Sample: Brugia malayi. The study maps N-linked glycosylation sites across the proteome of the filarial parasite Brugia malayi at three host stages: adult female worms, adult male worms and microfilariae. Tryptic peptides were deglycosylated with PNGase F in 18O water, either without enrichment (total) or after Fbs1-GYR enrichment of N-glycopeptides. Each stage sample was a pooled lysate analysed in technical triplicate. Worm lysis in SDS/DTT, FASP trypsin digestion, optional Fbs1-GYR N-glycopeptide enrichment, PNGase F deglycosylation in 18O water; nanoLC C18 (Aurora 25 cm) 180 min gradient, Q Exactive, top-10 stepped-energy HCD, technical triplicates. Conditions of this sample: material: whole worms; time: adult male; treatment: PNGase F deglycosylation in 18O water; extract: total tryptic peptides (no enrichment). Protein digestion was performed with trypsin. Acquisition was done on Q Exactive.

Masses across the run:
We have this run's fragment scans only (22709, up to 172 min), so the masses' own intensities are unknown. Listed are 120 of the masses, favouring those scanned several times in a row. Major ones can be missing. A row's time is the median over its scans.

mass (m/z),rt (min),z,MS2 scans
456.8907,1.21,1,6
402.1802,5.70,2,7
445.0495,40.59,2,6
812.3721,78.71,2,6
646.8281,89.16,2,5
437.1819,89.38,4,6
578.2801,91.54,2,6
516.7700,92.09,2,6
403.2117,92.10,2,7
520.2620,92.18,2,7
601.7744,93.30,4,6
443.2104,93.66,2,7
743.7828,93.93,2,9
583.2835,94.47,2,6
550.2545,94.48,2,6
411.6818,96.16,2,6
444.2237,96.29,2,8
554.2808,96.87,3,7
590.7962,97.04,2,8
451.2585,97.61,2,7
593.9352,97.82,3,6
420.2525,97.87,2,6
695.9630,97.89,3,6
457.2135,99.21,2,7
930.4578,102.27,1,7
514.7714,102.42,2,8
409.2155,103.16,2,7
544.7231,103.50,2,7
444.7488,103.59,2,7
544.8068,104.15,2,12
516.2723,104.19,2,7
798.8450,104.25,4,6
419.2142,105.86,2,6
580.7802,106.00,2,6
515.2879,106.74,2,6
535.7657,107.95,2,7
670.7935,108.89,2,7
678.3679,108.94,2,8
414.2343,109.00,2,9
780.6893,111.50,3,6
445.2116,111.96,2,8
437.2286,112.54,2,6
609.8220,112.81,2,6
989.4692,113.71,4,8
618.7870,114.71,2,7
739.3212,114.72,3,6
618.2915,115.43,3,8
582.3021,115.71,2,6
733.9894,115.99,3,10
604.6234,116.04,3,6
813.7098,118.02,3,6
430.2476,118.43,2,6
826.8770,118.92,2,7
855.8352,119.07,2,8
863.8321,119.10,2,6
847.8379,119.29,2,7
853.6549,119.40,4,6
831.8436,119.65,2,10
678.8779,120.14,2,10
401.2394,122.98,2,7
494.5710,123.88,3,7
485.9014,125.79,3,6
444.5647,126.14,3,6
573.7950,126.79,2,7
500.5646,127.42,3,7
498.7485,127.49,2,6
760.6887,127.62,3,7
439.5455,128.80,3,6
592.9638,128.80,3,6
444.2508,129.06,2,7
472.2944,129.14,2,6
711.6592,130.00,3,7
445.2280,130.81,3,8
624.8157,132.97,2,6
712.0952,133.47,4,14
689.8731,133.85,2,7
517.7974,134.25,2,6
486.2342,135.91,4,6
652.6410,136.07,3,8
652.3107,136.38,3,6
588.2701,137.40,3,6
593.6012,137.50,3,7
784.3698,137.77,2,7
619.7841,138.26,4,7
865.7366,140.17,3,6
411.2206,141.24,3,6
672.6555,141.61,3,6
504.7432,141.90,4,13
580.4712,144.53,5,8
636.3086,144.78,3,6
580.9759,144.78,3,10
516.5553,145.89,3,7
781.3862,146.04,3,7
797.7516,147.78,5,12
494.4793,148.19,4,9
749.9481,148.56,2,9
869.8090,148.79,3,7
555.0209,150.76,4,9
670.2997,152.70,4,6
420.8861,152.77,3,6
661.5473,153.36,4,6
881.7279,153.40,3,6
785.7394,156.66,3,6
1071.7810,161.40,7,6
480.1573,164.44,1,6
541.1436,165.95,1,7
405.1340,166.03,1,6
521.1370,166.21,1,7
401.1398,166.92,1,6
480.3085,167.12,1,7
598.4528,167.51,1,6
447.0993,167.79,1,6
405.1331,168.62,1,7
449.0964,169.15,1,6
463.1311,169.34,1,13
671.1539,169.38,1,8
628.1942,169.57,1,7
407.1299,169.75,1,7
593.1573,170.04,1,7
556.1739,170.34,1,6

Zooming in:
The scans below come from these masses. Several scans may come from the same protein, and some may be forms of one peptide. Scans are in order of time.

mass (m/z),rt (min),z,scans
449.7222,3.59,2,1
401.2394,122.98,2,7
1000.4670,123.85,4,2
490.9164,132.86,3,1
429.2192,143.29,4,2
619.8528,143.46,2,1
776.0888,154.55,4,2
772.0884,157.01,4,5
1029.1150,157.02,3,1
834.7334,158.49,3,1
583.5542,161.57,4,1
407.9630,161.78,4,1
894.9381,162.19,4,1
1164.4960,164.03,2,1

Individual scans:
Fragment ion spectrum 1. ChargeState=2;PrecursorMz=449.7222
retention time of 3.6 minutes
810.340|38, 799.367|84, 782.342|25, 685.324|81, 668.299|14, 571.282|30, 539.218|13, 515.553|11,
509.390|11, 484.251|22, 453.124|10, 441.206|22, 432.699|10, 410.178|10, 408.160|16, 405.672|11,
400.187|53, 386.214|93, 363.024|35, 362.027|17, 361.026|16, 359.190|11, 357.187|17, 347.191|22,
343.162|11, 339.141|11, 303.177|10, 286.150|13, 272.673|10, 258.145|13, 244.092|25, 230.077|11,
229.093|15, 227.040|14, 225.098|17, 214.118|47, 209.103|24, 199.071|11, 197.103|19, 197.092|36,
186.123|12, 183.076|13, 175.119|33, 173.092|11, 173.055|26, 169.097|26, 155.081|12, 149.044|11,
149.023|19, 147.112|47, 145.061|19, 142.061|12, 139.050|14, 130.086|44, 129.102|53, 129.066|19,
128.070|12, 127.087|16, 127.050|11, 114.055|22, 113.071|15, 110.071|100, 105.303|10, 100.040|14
Interpreted peaks:
imm(H) 110.071
y1-H2O+ 129.102
y1-NH3+ 130.086
y1+ 147.112
a2+ 186.123
b2-NH3+ 197.092
internal SH-CO 197.103
internal HA 209.103
b2+ 214.118
internal SH 225.098
internal NN 229.093
y2-H2O+ 258.145
internal NSH 339.141
y6++ 343.162
y3+ 347.191
y7++ 400.187
internal NSHA 410.178
precursor-NH3++ 441.206
y4+ 484.251
y5+ 571.282
y6-NH3+ 668.299
y6+ 685.324
y7-NH3+ 782.342
y7+ 799.367
Match: VNNSHAEK (very strong)
Source protein: Macrophage migration inhibitory factor homolog (Bm1_28435, P91850)

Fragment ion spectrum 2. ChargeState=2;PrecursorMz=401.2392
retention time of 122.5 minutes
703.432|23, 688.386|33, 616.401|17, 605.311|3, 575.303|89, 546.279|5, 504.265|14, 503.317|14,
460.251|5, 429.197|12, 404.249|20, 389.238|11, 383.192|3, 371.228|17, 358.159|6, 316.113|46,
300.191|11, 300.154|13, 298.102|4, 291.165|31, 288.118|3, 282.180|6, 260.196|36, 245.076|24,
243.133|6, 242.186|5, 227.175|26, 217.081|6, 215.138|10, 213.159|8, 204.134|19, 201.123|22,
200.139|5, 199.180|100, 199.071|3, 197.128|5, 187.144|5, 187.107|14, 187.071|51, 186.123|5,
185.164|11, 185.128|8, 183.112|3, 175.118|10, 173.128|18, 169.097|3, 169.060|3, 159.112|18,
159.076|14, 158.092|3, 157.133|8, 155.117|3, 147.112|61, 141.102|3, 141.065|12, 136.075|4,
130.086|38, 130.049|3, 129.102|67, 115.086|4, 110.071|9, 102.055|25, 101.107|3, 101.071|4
Interpreted peaks:
imm(K) 101.107
imm(E) 102.055
y1-H2O+ 129.102
y1-NH3+ 130.086
y1+ 147.112
a2+ 199.180
b2+ 227.175
y2-H2O+ 242.186
y2+ 260.196
internal ADE-H2O 298.102
internal LAD 300.154
internal ADE 316.113
internal DEL 358.159
y3-H2O+ 371.228
y3+ 389.238
internal LADE 429.197
y4+ 504.265
y5+ 575.303
y6+ 688.386
Match: LLADELK (very strong)
Source protein: Macrophage migration inhibitory factor homolog (Bm1_28435, P91850)

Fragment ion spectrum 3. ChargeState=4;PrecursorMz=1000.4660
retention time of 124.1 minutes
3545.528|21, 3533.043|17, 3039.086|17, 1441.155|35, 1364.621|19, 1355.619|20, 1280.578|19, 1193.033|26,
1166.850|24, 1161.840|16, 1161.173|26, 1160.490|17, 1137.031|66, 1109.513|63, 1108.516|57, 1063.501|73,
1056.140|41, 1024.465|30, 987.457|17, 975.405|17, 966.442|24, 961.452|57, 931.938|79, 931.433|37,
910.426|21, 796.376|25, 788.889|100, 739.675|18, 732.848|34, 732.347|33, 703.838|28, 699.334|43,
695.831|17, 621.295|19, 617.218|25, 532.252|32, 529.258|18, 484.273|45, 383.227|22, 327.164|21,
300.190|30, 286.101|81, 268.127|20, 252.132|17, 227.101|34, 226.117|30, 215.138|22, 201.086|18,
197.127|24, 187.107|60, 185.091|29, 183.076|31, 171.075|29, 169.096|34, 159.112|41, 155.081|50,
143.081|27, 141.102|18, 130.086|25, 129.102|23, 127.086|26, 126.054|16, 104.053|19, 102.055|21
Interpreted peaks: nothing assigned
Match: no confident match

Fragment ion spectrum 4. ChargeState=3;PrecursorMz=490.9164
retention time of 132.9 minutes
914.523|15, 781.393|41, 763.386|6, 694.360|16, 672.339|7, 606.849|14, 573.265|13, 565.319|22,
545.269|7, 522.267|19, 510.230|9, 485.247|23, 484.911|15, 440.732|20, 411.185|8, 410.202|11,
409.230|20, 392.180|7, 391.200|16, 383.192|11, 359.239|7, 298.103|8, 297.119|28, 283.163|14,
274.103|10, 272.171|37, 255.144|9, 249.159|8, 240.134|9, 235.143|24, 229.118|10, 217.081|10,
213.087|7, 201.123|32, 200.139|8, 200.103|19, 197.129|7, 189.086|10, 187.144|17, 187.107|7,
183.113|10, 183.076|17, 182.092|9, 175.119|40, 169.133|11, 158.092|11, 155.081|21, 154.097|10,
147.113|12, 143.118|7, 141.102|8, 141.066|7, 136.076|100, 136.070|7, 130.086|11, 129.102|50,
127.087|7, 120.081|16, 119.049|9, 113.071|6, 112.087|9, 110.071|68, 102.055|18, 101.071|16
Interpreted peaks:
a1+ 101.071
imm(E) 102.055
imm(H) 110.071
imm(R-NH3) 112.087
imm(Y) 136.076
y1-NH3+ 158.092
y1+ 175.119
b2-H2O+ 182.092
b2-NH3+ 183.076
internal VS 187.107
internal SE-CO 189.086
b2+ 200.103
internal DL-CO 201.123
internal SE 217.081
internal DL 229.118
y2-NH3+ 255.144
y2+ 272.171
internal SEG 274.103
y5++ 283.163
b3-H2O+ 297.119
b3-NH3+ 298.103
y7++ 391.200
internal DLY 392.180
y3+ 409.230
b4-H2O+ 410.202
b4-NH3+ 411.185
y8++ 440.732
precursor-H2O+++ 484.911
precursor-H2O+++ isotope 485.247
y9++ 522.267
y5+ 565.319
b5-H2O+ 573.265
b6-H2O+ 672.339
y6+ 694.360
y7-H2O+ 763.386
y7+ 781.393
Match: QADLYVSEGVHPR (very strong)
Source protein: BMA-CCT-6, isoform a (bma-cct-6, A0A0K0IYN9)

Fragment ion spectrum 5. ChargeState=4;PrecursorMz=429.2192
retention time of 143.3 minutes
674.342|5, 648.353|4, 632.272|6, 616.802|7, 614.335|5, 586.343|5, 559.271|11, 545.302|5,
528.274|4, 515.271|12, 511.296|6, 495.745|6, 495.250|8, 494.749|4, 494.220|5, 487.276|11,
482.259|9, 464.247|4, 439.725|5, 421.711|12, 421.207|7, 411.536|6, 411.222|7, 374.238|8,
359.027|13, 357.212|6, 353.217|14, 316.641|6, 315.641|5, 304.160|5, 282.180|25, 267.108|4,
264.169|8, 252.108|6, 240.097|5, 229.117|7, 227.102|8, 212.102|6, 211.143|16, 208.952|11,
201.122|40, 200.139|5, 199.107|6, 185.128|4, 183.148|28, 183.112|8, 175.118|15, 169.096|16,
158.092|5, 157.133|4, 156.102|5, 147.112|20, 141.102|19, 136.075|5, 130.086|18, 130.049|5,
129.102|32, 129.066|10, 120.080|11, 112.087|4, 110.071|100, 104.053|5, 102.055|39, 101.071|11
Interpreted peaks:
imm(Q) 101.071
imm(E) 102.055
imm(H) 110.071
y1-H2O+ 129.102
y1-NH3+ 130.086
a2+ 141.102
y1+ 147.112
internal LA-CO 157.133
b2+ 169.096
internal PL-CO 183.148
internal LA 185.128
internal EP-CO 199.107
internal PL 211.143
internal EP 227.102
internal HN 252.108
b3-H2O+ 264.169
internal EH 267.108
b3+ 282.180
b4+ 353.217
y3-NH3+ 357.212
y3+ 374.238
internal PLAE 411.222
y10+++ 411.536
y7++ 439.725
b5-H2O+ 464.247
b5+ 482.259
y8-H2O++ 494.749
y4+ 511.296
y9-H2O++ 559.271
y10++ 616.802
y5+ 648.353
Match: APLAEPEQTEHHNLK (very strong)
Source protein: Anion exchange protein (Bma-abts-1, A0A4E9FGV2)

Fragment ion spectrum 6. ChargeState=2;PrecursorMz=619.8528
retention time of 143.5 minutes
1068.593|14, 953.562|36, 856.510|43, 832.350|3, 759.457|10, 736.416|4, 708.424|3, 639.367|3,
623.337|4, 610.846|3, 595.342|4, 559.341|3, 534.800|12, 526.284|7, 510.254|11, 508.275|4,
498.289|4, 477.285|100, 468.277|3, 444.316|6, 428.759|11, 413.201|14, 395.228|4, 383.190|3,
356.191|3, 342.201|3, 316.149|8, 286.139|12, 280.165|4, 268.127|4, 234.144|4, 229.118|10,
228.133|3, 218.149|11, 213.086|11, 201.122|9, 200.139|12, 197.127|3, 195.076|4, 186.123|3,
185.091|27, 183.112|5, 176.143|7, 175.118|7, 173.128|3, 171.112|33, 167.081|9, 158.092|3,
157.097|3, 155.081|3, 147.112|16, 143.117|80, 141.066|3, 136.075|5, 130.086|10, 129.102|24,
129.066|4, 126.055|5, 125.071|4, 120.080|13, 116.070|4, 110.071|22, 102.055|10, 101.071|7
Interpreted peaks:
y1-H2O+ 129.102
y1-NH3+ 130.086
a2+ 143.117
y1+ 147.112
internal PS-CO 157.097
internal PS-H2O 167.081
b2+ 171.112
internal PS 185.091
y2-H2O+ 200.139
y2-NH3+ 201.122
internal DP 213.086
y2+ 218.149
internal ID 229.118
b3-H2O+ 268.127
b3+ 286.139
internal SLD 316.149
internal LDL 342.201
b4+ 383.190
internal PPSL 395.228
internal PSLD 413.201
y8++ 428.759
y4+ 444.316
y9-H2O++ 468.277
y9++ 477.285
internal PPSLD 510.254
y10-NH3++ 526.284
y10++ 534.800
y5+ 559.341
precursor-H2O++ 610.846
internal PPSLDL 623.337
internal PSLDLL 639.367
y7+ 759.457
y8+ 856.510
y9+ 953.562
y10+ 1068.593
Match: GIDPPSLDLLAK (very strong)
Source protein: BMA-CCT-6, isoform a (bma-cct-6, A0A0K0IYN9)

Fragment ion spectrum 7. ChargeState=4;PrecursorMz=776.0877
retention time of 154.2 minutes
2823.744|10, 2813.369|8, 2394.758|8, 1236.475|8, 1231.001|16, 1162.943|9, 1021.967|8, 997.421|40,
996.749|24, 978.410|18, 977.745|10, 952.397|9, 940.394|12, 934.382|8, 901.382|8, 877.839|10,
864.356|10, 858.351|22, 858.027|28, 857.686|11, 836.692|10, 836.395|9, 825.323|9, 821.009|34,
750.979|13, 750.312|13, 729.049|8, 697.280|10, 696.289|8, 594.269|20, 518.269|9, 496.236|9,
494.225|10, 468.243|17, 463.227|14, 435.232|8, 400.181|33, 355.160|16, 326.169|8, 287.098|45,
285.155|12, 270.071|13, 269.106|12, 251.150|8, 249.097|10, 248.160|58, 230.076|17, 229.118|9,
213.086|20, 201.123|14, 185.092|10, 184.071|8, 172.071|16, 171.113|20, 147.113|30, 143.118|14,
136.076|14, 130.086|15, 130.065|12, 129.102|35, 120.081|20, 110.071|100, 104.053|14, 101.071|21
Interpreted peaks:
imm(Q) 101.071
imm(M) 104.053
imm(H) 110.071
y1-H2O+ 129.102
y1-NH3+ 130.086
a2+ 143.118
y1+ 147.113
b2+ 171.113
internal GN 172.071
internal PD-CO 185.092
internal DL-CO 201.123
internal PD 213.086
internal DL 229.118
internal ND 230.076
y2+ 248.160
internal LH 251.150
internal HM 269.106
b3+ 285.155
internal GND 287.098
internal PDL 326.169
b4+ 400.181
internal PDLH 463.227
y4+ 494.225
b5-NH3+ 496.236
internal PDLHM 594.269
y6+ 696.289
y18+++ 750.312
y20+++ 821.009
y7+ 825.323
y14++ 877.839
y22+++ 901.382
y15++ 934.382
y24+++ 977.745
y25+++ 996.749
y20++ 1231.001
Match: IGNDLQPDLHMIEMQEM(+15.99)QHESDMDTK (moderate); or IGNDLQPDLHMIEM(+15.99)QEMQHESDMDTK (very weak)
The peaks do not settle the modification site.
Source protein: BMA-CCT-6, isoform a (bma-cct-6, A0A0K0IYN9)

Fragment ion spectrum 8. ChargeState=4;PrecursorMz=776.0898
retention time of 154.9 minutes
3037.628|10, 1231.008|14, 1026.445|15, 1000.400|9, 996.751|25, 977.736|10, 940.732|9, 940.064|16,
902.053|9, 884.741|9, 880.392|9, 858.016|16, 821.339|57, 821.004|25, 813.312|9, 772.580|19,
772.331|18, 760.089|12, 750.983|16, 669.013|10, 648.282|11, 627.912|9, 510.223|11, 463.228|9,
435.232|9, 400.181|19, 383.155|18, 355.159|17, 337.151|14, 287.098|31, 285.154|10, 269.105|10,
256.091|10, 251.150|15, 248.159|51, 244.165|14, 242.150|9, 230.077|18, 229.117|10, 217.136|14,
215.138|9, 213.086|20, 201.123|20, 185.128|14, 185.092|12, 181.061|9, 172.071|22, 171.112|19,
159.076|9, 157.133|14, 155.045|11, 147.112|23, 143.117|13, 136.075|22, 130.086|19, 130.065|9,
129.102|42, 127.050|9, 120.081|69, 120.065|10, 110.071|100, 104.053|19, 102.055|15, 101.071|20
Interpreted peaks:
imm(Q) 101.071
imm(E) 102.055
imm(M) 104.053
imm(H) 110.071
y1-H2O+ 129.102
y1-NH3+ 130.086
a2+ 143.117
y1+ 147.112
b2+ 171.112
y2+ 248.159
b3+ 285.154
internal GND 287.098
b4-NH3+ 383.155
b4+ 400.181
internal PDLH 463.228
y4+ 510.223
y6-CH4SO+ 648.282
precursor-CH4SO++++ 760.089
y13++ 813.312
y20+++ 821.004
y20+++ isotope 821.339
y24+++ 977.736
y25+++ 996.751
y20++ 1231.008
Match: IGNDLQPDLHMIEMQEMQHESDM(+15.99)DTK (moderate); or IGNDLQPDLHMIEMQEM(+15.99)QHESDMDTK (very weak); or IGNDLQPDLHMIEM(+15.99)QEMQHESDMDTK (very weak)
The peaks do not settle the modification site.
Source protein: BMA-CCT-6, isoform a (bma-cct-6, A0A0K0IYN9)

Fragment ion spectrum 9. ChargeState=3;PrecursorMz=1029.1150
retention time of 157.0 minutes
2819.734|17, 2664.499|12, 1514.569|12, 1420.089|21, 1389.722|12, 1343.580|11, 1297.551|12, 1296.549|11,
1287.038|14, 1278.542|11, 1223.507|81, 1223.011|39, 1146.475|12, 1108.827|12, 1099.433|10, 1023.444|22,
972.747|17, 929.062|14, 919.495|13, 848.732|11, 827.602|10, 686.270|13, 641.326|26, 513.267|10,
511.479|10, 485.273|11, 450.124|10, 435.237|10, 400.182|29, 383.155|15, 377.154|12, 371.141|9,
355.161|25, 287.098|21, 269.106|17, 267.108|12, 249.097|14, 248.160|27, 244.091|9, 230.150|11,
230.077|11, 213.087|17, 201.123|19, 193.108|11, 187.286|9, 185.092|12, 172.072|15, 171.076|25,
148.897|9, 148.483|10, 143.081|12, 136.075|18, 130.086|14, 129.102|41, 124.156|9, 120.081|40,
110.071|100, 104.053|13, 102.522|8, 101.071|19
Interpreted peaks:
imm(Q) 101.071
imm(M) 104.053
imm(H) 110.071
y1-H2O+ 129.102
y1-NH3+ 130.086
y2-H2O+ 230.150
y2+ 248.160
internal GND 287.098
b4-NH3+ 383.155
b4+ 400.182
a5+ 485.273
b5+ 513.267
b6+ 641.326
precursor-NH3+++ 1023.444
y20++ 1223.011
y20++ isotope 1223.507
y21++ 1287.038
b22++ 1296.549
y22++ 1343.580
Match: IGNDLQPDLHMIEMQEMQHESDMDTK (weak)
Source protein: BMA-CCT-6, isoform a (bma-cct-6, A0A0K0IYN9), if the peptide is right

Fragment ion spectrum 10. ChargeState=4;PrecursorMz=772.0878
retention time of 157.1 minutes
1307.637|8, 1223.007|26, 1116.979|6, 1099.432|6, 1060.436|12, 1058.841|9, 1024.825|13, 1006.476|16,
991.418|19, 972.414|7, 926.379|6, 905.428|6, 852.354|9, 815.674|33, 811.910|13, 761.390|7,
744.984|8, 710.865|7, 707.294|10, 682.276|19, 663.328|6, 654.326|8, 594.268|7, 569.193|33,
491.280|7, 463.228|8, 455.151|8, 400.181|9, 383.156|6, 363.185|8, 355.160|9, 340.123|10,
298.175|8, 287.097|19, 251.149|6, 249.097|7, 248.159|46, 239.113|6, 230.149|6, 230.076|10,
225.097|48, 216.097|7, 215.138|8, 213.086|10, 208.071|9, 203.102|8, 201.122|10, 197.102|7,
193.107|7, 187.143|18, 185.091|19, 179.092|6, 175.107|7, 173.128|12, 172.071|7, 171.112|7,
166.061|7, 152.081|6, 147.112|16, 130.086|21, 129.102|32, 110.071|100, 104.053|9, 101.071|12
Interpreted peaks:
imm(Q) 101.071
imm(M) 104.053
imm(H) 110.071
y1-H2O+ 129.102
y1-NH3+ 130.086
y1+ 147.112
b2+ 171.112
internal GN 172.071
internal PD-CO 185.091
internal PD 213.086
internal ND 230.076
y2-H2O+ 230.149
y2+ 248.159
internal LH 251.149
internal GND 287.097
y3+ 363.185
b4-NH3+ 383.156
b4+ 400.181
internal PDLH 463.228
internal PDLHM 594.268
y17+++ 707.294
y18+++ 744.984
y20+++ 815.674
y15++ 926.379
y24+++ 972.414
y25+++ 991.418
y17++ 1060.436
y18++ 1116.979
y20++ 1223.007
Match: IGNDLQPDLHMIEMQEMQHESDMDTK (strong)
Source protein: BMA-CCT-6, isoform a (bma-cct-6, A0A0K0IYN9)

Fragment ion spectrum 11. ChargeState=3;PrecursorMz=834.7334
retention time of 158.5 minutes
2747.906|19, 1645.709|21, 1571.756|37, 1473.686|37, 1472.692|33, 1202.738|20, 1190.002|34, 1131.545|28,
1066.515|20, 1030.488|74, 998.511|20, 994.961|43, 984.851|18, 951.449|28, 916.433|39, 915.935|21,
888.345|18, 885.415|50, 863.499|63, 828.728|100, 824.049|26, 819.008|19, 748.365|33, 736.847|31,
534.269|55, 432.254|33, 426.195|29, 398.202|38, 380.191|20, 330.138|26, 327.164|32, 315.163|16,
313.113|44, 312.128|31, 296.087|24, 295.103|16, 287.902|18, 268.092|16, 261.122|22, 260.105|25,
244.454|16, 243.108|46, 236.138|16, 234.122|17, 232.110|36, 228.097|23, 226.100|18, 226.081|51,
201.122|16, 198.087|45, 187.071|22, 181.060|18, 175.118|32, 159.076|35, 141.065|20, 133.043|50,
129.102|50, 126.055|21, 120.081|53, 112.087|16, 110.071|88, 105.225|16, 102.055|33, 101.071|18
Interpreted peaks:
a1+ 101.071
imm(E) 102.055
imm(H) 110.071
imm(R-NH3) 112.087
imm(C(cam)) 133.043
internal AS-H2O 141.065
internal AS 159.076
y1+ 175.118
internal SL 201.122
b2-NH3+ 226.081
internal C(+57.02)V-CO 232.110
b2+ 243.108
internal C(+57.02)V 260.105
b3-H2O+ 312.128
b3-NH3+ 313.113
internal NSL 315.163
b3+ 330.138
b4-NH3+ 426.195
y4+ 534.269
y12++ 736.847
y6+ 748.365
precursor-H2O+++ 828.728
y7+ 885.415
y15++ 915.935
y15++ isotope 916.433
y16++ 951.449
y17++ 994.961
y8+ 998.511
b10+ 1030.488
y12+ 1472.692
y12+ isotope 1473.686
y13+ 1571.756
Match: QNSLASAC(+57.02)VVSC(+57.02)NLLHVDEVMR (very strong)
Source protein: BMA-CCT-6, isoform a (bma-cct-6, A0A0K0IYN9)

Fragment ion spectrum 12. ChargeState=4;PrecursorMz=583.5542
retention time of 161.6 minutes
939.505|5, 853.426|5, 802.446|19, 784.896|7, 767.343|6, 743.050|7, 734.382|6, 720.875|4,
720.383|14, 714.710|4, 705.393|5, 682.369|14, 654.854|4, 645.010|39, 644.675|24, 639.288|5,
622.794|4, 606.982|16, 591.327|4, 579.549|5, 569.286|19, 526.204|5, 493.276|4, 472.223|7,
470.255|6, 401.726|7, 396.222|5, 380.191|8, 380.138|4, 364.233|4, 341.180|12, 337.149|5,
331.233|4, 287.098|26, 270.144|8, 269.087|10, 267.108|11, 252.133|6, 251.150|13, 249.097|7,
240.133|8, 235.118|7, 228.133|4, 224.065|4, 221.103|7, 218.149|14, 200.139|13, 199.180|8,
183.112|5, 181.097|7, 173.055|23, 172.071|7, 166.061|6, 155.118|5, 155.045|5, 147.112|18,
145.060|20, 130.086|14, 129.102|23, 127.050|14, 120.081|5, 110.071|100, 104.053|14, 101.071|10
Interpreted peaks:
imm(Q) 101.071
imm(M) 104.053
imm(H) 110.071
y1-H2O+ 129.102
y1-NH3+ 130.086
a2+ 145.060
y1+ 147.112
b2-H2O+ 155.045
internal GN 172.071
b2+ 173.055
y2-H2O+ 200.139
y2+ 218.149
internal NI 228.133
internal HP 235.118
internal HE-H2O 249.097
internal LH 251.150
internal PTA-H2O 252.133
internal HE 267.108
b3-H2O+ 269.087
internal PTA 270.144
b3+ 287.098
y3+ 331.233
internal PTAA 341.180
internal LLH 364.233
internal LHE 380.191
y8++ 401.726
y9++ 470.255
internal PTAAM 472.223
internal LLHE 493.276
internal HEMQ 526.204
y15+++ 569.286
y16+++ 606.982
y17+++ 644.675
y17+++ isotope 645.010
y12++ 654.854
y18+++ 682.369
y7+ 705.393
y13++ 720.383
y14++ 784.896
y8+ 802.446
y15++ 853.426
y9+ 939.505
Match: DGNILLHEMQIQHPTAAMIAK (very strong)
Source protein: BMA-CCT-6, isoform a (bma-cct-6, A0A0K0IYN9)

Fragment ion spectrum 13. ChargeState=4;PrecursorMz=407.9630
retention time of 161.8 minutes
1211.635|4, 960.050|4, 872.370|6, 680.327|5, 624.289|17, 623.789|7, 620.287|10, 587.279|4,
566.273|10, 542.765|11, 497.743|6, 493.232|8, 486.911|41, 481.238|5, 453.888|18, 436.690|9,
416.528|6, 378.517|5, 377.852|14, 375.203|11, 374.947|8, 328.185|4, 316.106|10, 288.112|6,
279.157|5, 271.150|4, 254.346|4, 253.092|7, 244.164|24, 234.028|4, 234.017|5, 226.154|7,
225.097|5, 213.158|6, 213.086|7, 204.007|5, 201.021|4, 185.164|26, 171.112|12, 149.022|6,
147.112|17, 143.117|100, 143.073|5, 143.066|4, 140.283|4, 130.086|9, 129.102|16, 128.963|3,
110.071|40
Interpreted peaks:
imm(H) 110.071
y1-H2O+ 129.102
y1-NH3+ 130.086
a2+ 143.117
y1+ 147.112
b2+ 171.112
internal LV-CO 185.164
internal PD 213.086
internal LV 213.158
internal DH-CO 225.097
y2-H2O+ 226.154
y2+ 244.164
internal DH 253.092
internal GGR 271.150
internal VLD 328.185
y3+ 375.203
y10+++ 377.852
y12+++ 453.888
y13+++ 486.911
y9++ 497.743
y10++ 566.273
y5+ 587.279
y11++ 623.789
y12++ 680.327
Match: GLVLDHGGRHPDMPK (very strong)
Source protein: BMA-CCT-6, isoform a (bma-cct-6, A0A0K0IYN9)

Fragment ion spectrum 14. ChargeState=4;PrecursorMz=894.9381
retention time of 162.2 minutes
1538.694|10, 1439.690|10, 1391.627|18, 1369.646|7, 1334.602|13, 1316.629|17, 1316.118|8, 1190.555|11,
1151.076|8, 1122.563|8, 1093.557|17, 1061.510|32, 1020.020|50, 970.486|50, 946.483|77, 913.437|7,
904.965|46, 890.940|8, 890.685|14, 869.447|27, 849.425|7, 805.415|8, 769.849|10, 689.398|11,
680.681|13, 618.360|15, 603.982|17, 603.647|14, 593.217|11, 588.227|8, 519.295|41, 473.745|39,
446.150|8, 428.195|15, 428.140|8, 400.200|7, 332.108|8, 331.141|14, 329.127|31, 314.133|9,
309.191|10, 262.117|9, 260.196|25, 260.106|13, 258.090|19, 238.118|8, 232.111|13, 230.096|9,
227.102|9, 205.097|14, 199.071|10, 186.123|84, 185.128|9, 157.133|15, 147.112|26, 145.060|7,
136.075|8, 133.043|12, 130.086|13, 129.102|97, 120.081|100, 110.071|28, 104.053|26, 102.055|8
Interpreted peaks:
imm(E) 102.055
imm(M) 104.053
imm(H) 110.071
imm(F) 120.081
y1-H2O+ 129.102
y1-NH3+ 130.086
imm(C(cam)) 133.043
imm(Y) 136.075
internal GS 145.060
y1+ 147.112
a2+ 157.133
b2+ 185.128
internal GK 186.123
internal FG 205.097
internal PE 227.102
internal PC(+57.02)-CO 230.096
internal VC(+57.02)-CO 232.111
internal PC(+57.02) 258.090
internal VC(+57.02) 260.106
y2+ 260.196
internal FGG 262.117
internal PES 314.133
internal PC(+57.02)A 329.127
internal QAM 331.141
internal SED 332.108
internal PC(+57.02)AV 428.195
y8++ 473.745
y4+ 519.295
internal PC(+57.02)AVC(+57.02) 588.227
b18+++ 603.647
b18+++ isotope 603.982
y5+ 618.360
y6+ 689.398
y14++ 769.849
b16++ 805.415
y7+ 849.425
b17++ 869.447
precursor-NH3++++ 890.685
precursor-NH3++++ isotope 890.940
b18++ 904.965
y8+ 946.483
b19++ 970.486
b20++ 1020.020
y9+ 1061.510
b21++ 1093.557
y10+ 1190.555
b26++ 1316.118
b26++ isotope 1316.629
y12+ 1334.602
y13+ 1391.627
y14+ 1538.694
Match: ALGKPESYVSIHVNGGQAMVFGGSEDPC(+57.02)AVC(+57.02)VLK (very strong)
Source protein: Macrophage migration inhibitory factor homolog (Bm1_28435, P91850)

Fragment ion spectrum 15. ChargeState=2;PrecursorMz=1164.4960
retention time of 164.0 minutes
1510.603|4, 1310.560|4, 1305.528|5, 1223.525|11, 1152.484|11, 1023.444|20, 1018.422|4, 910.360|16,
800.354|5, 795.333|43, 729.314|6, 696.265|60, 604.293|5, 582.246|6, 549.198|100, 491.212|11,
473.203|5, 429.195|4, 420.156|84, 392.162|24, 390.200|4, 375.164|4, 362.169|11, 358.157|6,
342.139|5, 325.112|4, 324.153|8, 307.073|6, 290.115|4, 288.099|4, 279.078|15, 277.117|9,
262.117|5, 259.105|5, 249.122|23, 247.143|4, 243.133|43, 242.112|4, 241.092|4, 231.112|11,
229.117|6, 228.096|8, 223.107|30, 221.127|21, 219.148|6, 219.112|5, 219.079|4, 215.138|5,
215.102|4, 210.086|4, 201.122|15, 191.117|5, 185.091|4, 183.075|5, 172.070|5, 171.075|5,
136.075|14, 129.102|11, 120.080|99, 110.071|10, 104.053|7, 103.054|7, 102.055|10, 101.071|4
Interpreted peaks:
imm(E) 102.055
imm(M) 104.053
imm(F) 120.080
imm(Y) 136.075
internal NG 172.070
internal AF-CO 191.117
internal DI-CO 201.122
internal VD 215.102
internal IE-CO 215.138
internal SM 219.079
internal AF 219.112
internal FV-CO 219.148
internal TF-CO 221.127
y2+ 223.107
internal DI 229.117
internal TF-H2O 231.112
internal IE 243.133
internal FV 247.143
internal TF 249.122
internal EF-H2O 259.105
internal FN 262.117
internal EF 277.117
a2+ 279.078
internal SMA 290.115
b2+ 307.073
y3+ 324.153
internal DIE 358.157
internal FVD 362.169
internal IEF 390.200
a3+ 392.162
b3+ 420.156
internal DIEA 429.195
internal EFVD 491.212
b4+ 549.198
y6+ 582.246
b5+ 696.265
y7+ 729.314
b6+ 795.333
y8+ 800.354
b7+ 910.360
y10+ 1018.422
b8+ 1023.444
b9+ 1152.484
b10+ 1223.525
y13+ 1305.528
b11+ 1310.560
b13-H2O+ 1510.603
Match: C(+39.99)YIEFVDIEASSMAFNGSTFG (moderate)
Source protein: Macrophage migration inhibitory factor homolog (Bm1_28435, P91850), if the peptide is right

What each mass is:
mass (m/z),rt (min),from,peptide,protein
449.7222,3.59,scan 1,VNNSHAEK,Bm1_28435
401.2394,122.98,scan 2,LLADELK,Bm1_28435
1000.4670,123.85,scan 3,no label,-
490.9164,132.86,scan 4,QADLYVSEGVHPR,bma-cct-6
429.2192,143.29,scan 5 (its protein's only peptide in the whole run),APLAEPEQTEHHNLK,Bma-abts-1 (rests on one peptide)
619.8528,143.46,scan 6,GIDPPSLDLLAK,bma-cct-6
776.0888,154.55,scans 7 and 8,IGNDLQPDLHMIEMQEMQHESDM(+15.99)DTK (site uncertain),bma-cct-6
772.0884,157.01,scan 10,IGNDLQPDLHMIEMQEMQHESDMDTK,bma-cct-6
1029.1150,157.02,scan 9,IGNDLQPDLHMIEMQEMQHESDMDTK (uncertain),"bma-cct-6, if the peptide is right"
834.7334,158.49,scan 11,QNSLASAC(+57.02)VVSC(+57.02)NLLHVDEVMR,bma-cct-6
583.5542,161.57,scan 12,DGNILLHEMQIQHPTAAMIAK,bma-cct-6
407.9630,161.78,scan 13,GLVLDHGGRHPDMPK,bma-cct-6
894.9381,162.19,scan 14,ALGKPESYVSIHVNGGQAMVFGGSEDPC(+57.02)AVC(+57.02)VLK,Bm1_28435
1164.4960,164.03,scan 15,C(+39.99)YIEFVDIEASSMAFNGSTFG (uncertain),"Bm1_28435, if the peptide is right"

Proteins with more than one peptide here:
- Scans 1, 2 and 14: 3 peptides of Macrophage migration inhibitory factor homolog (Bm1_28435, P91850). These scans cover residues 30-63, 72-79 and 83-89 of its 115 residues. Scan 15 may belong here too.
- Scans 4, 6, 7, 8, 10, 11, 12 and 13: 6 peptides of BMA-CCT-6, isoform a (bma-cct-6, A0A0K0IYN9). These scans cover residues 59-79, 105-117, 181-206, 210-224, 303-314 and 509-530 of its 540 residues. Scan 9 may belong here too.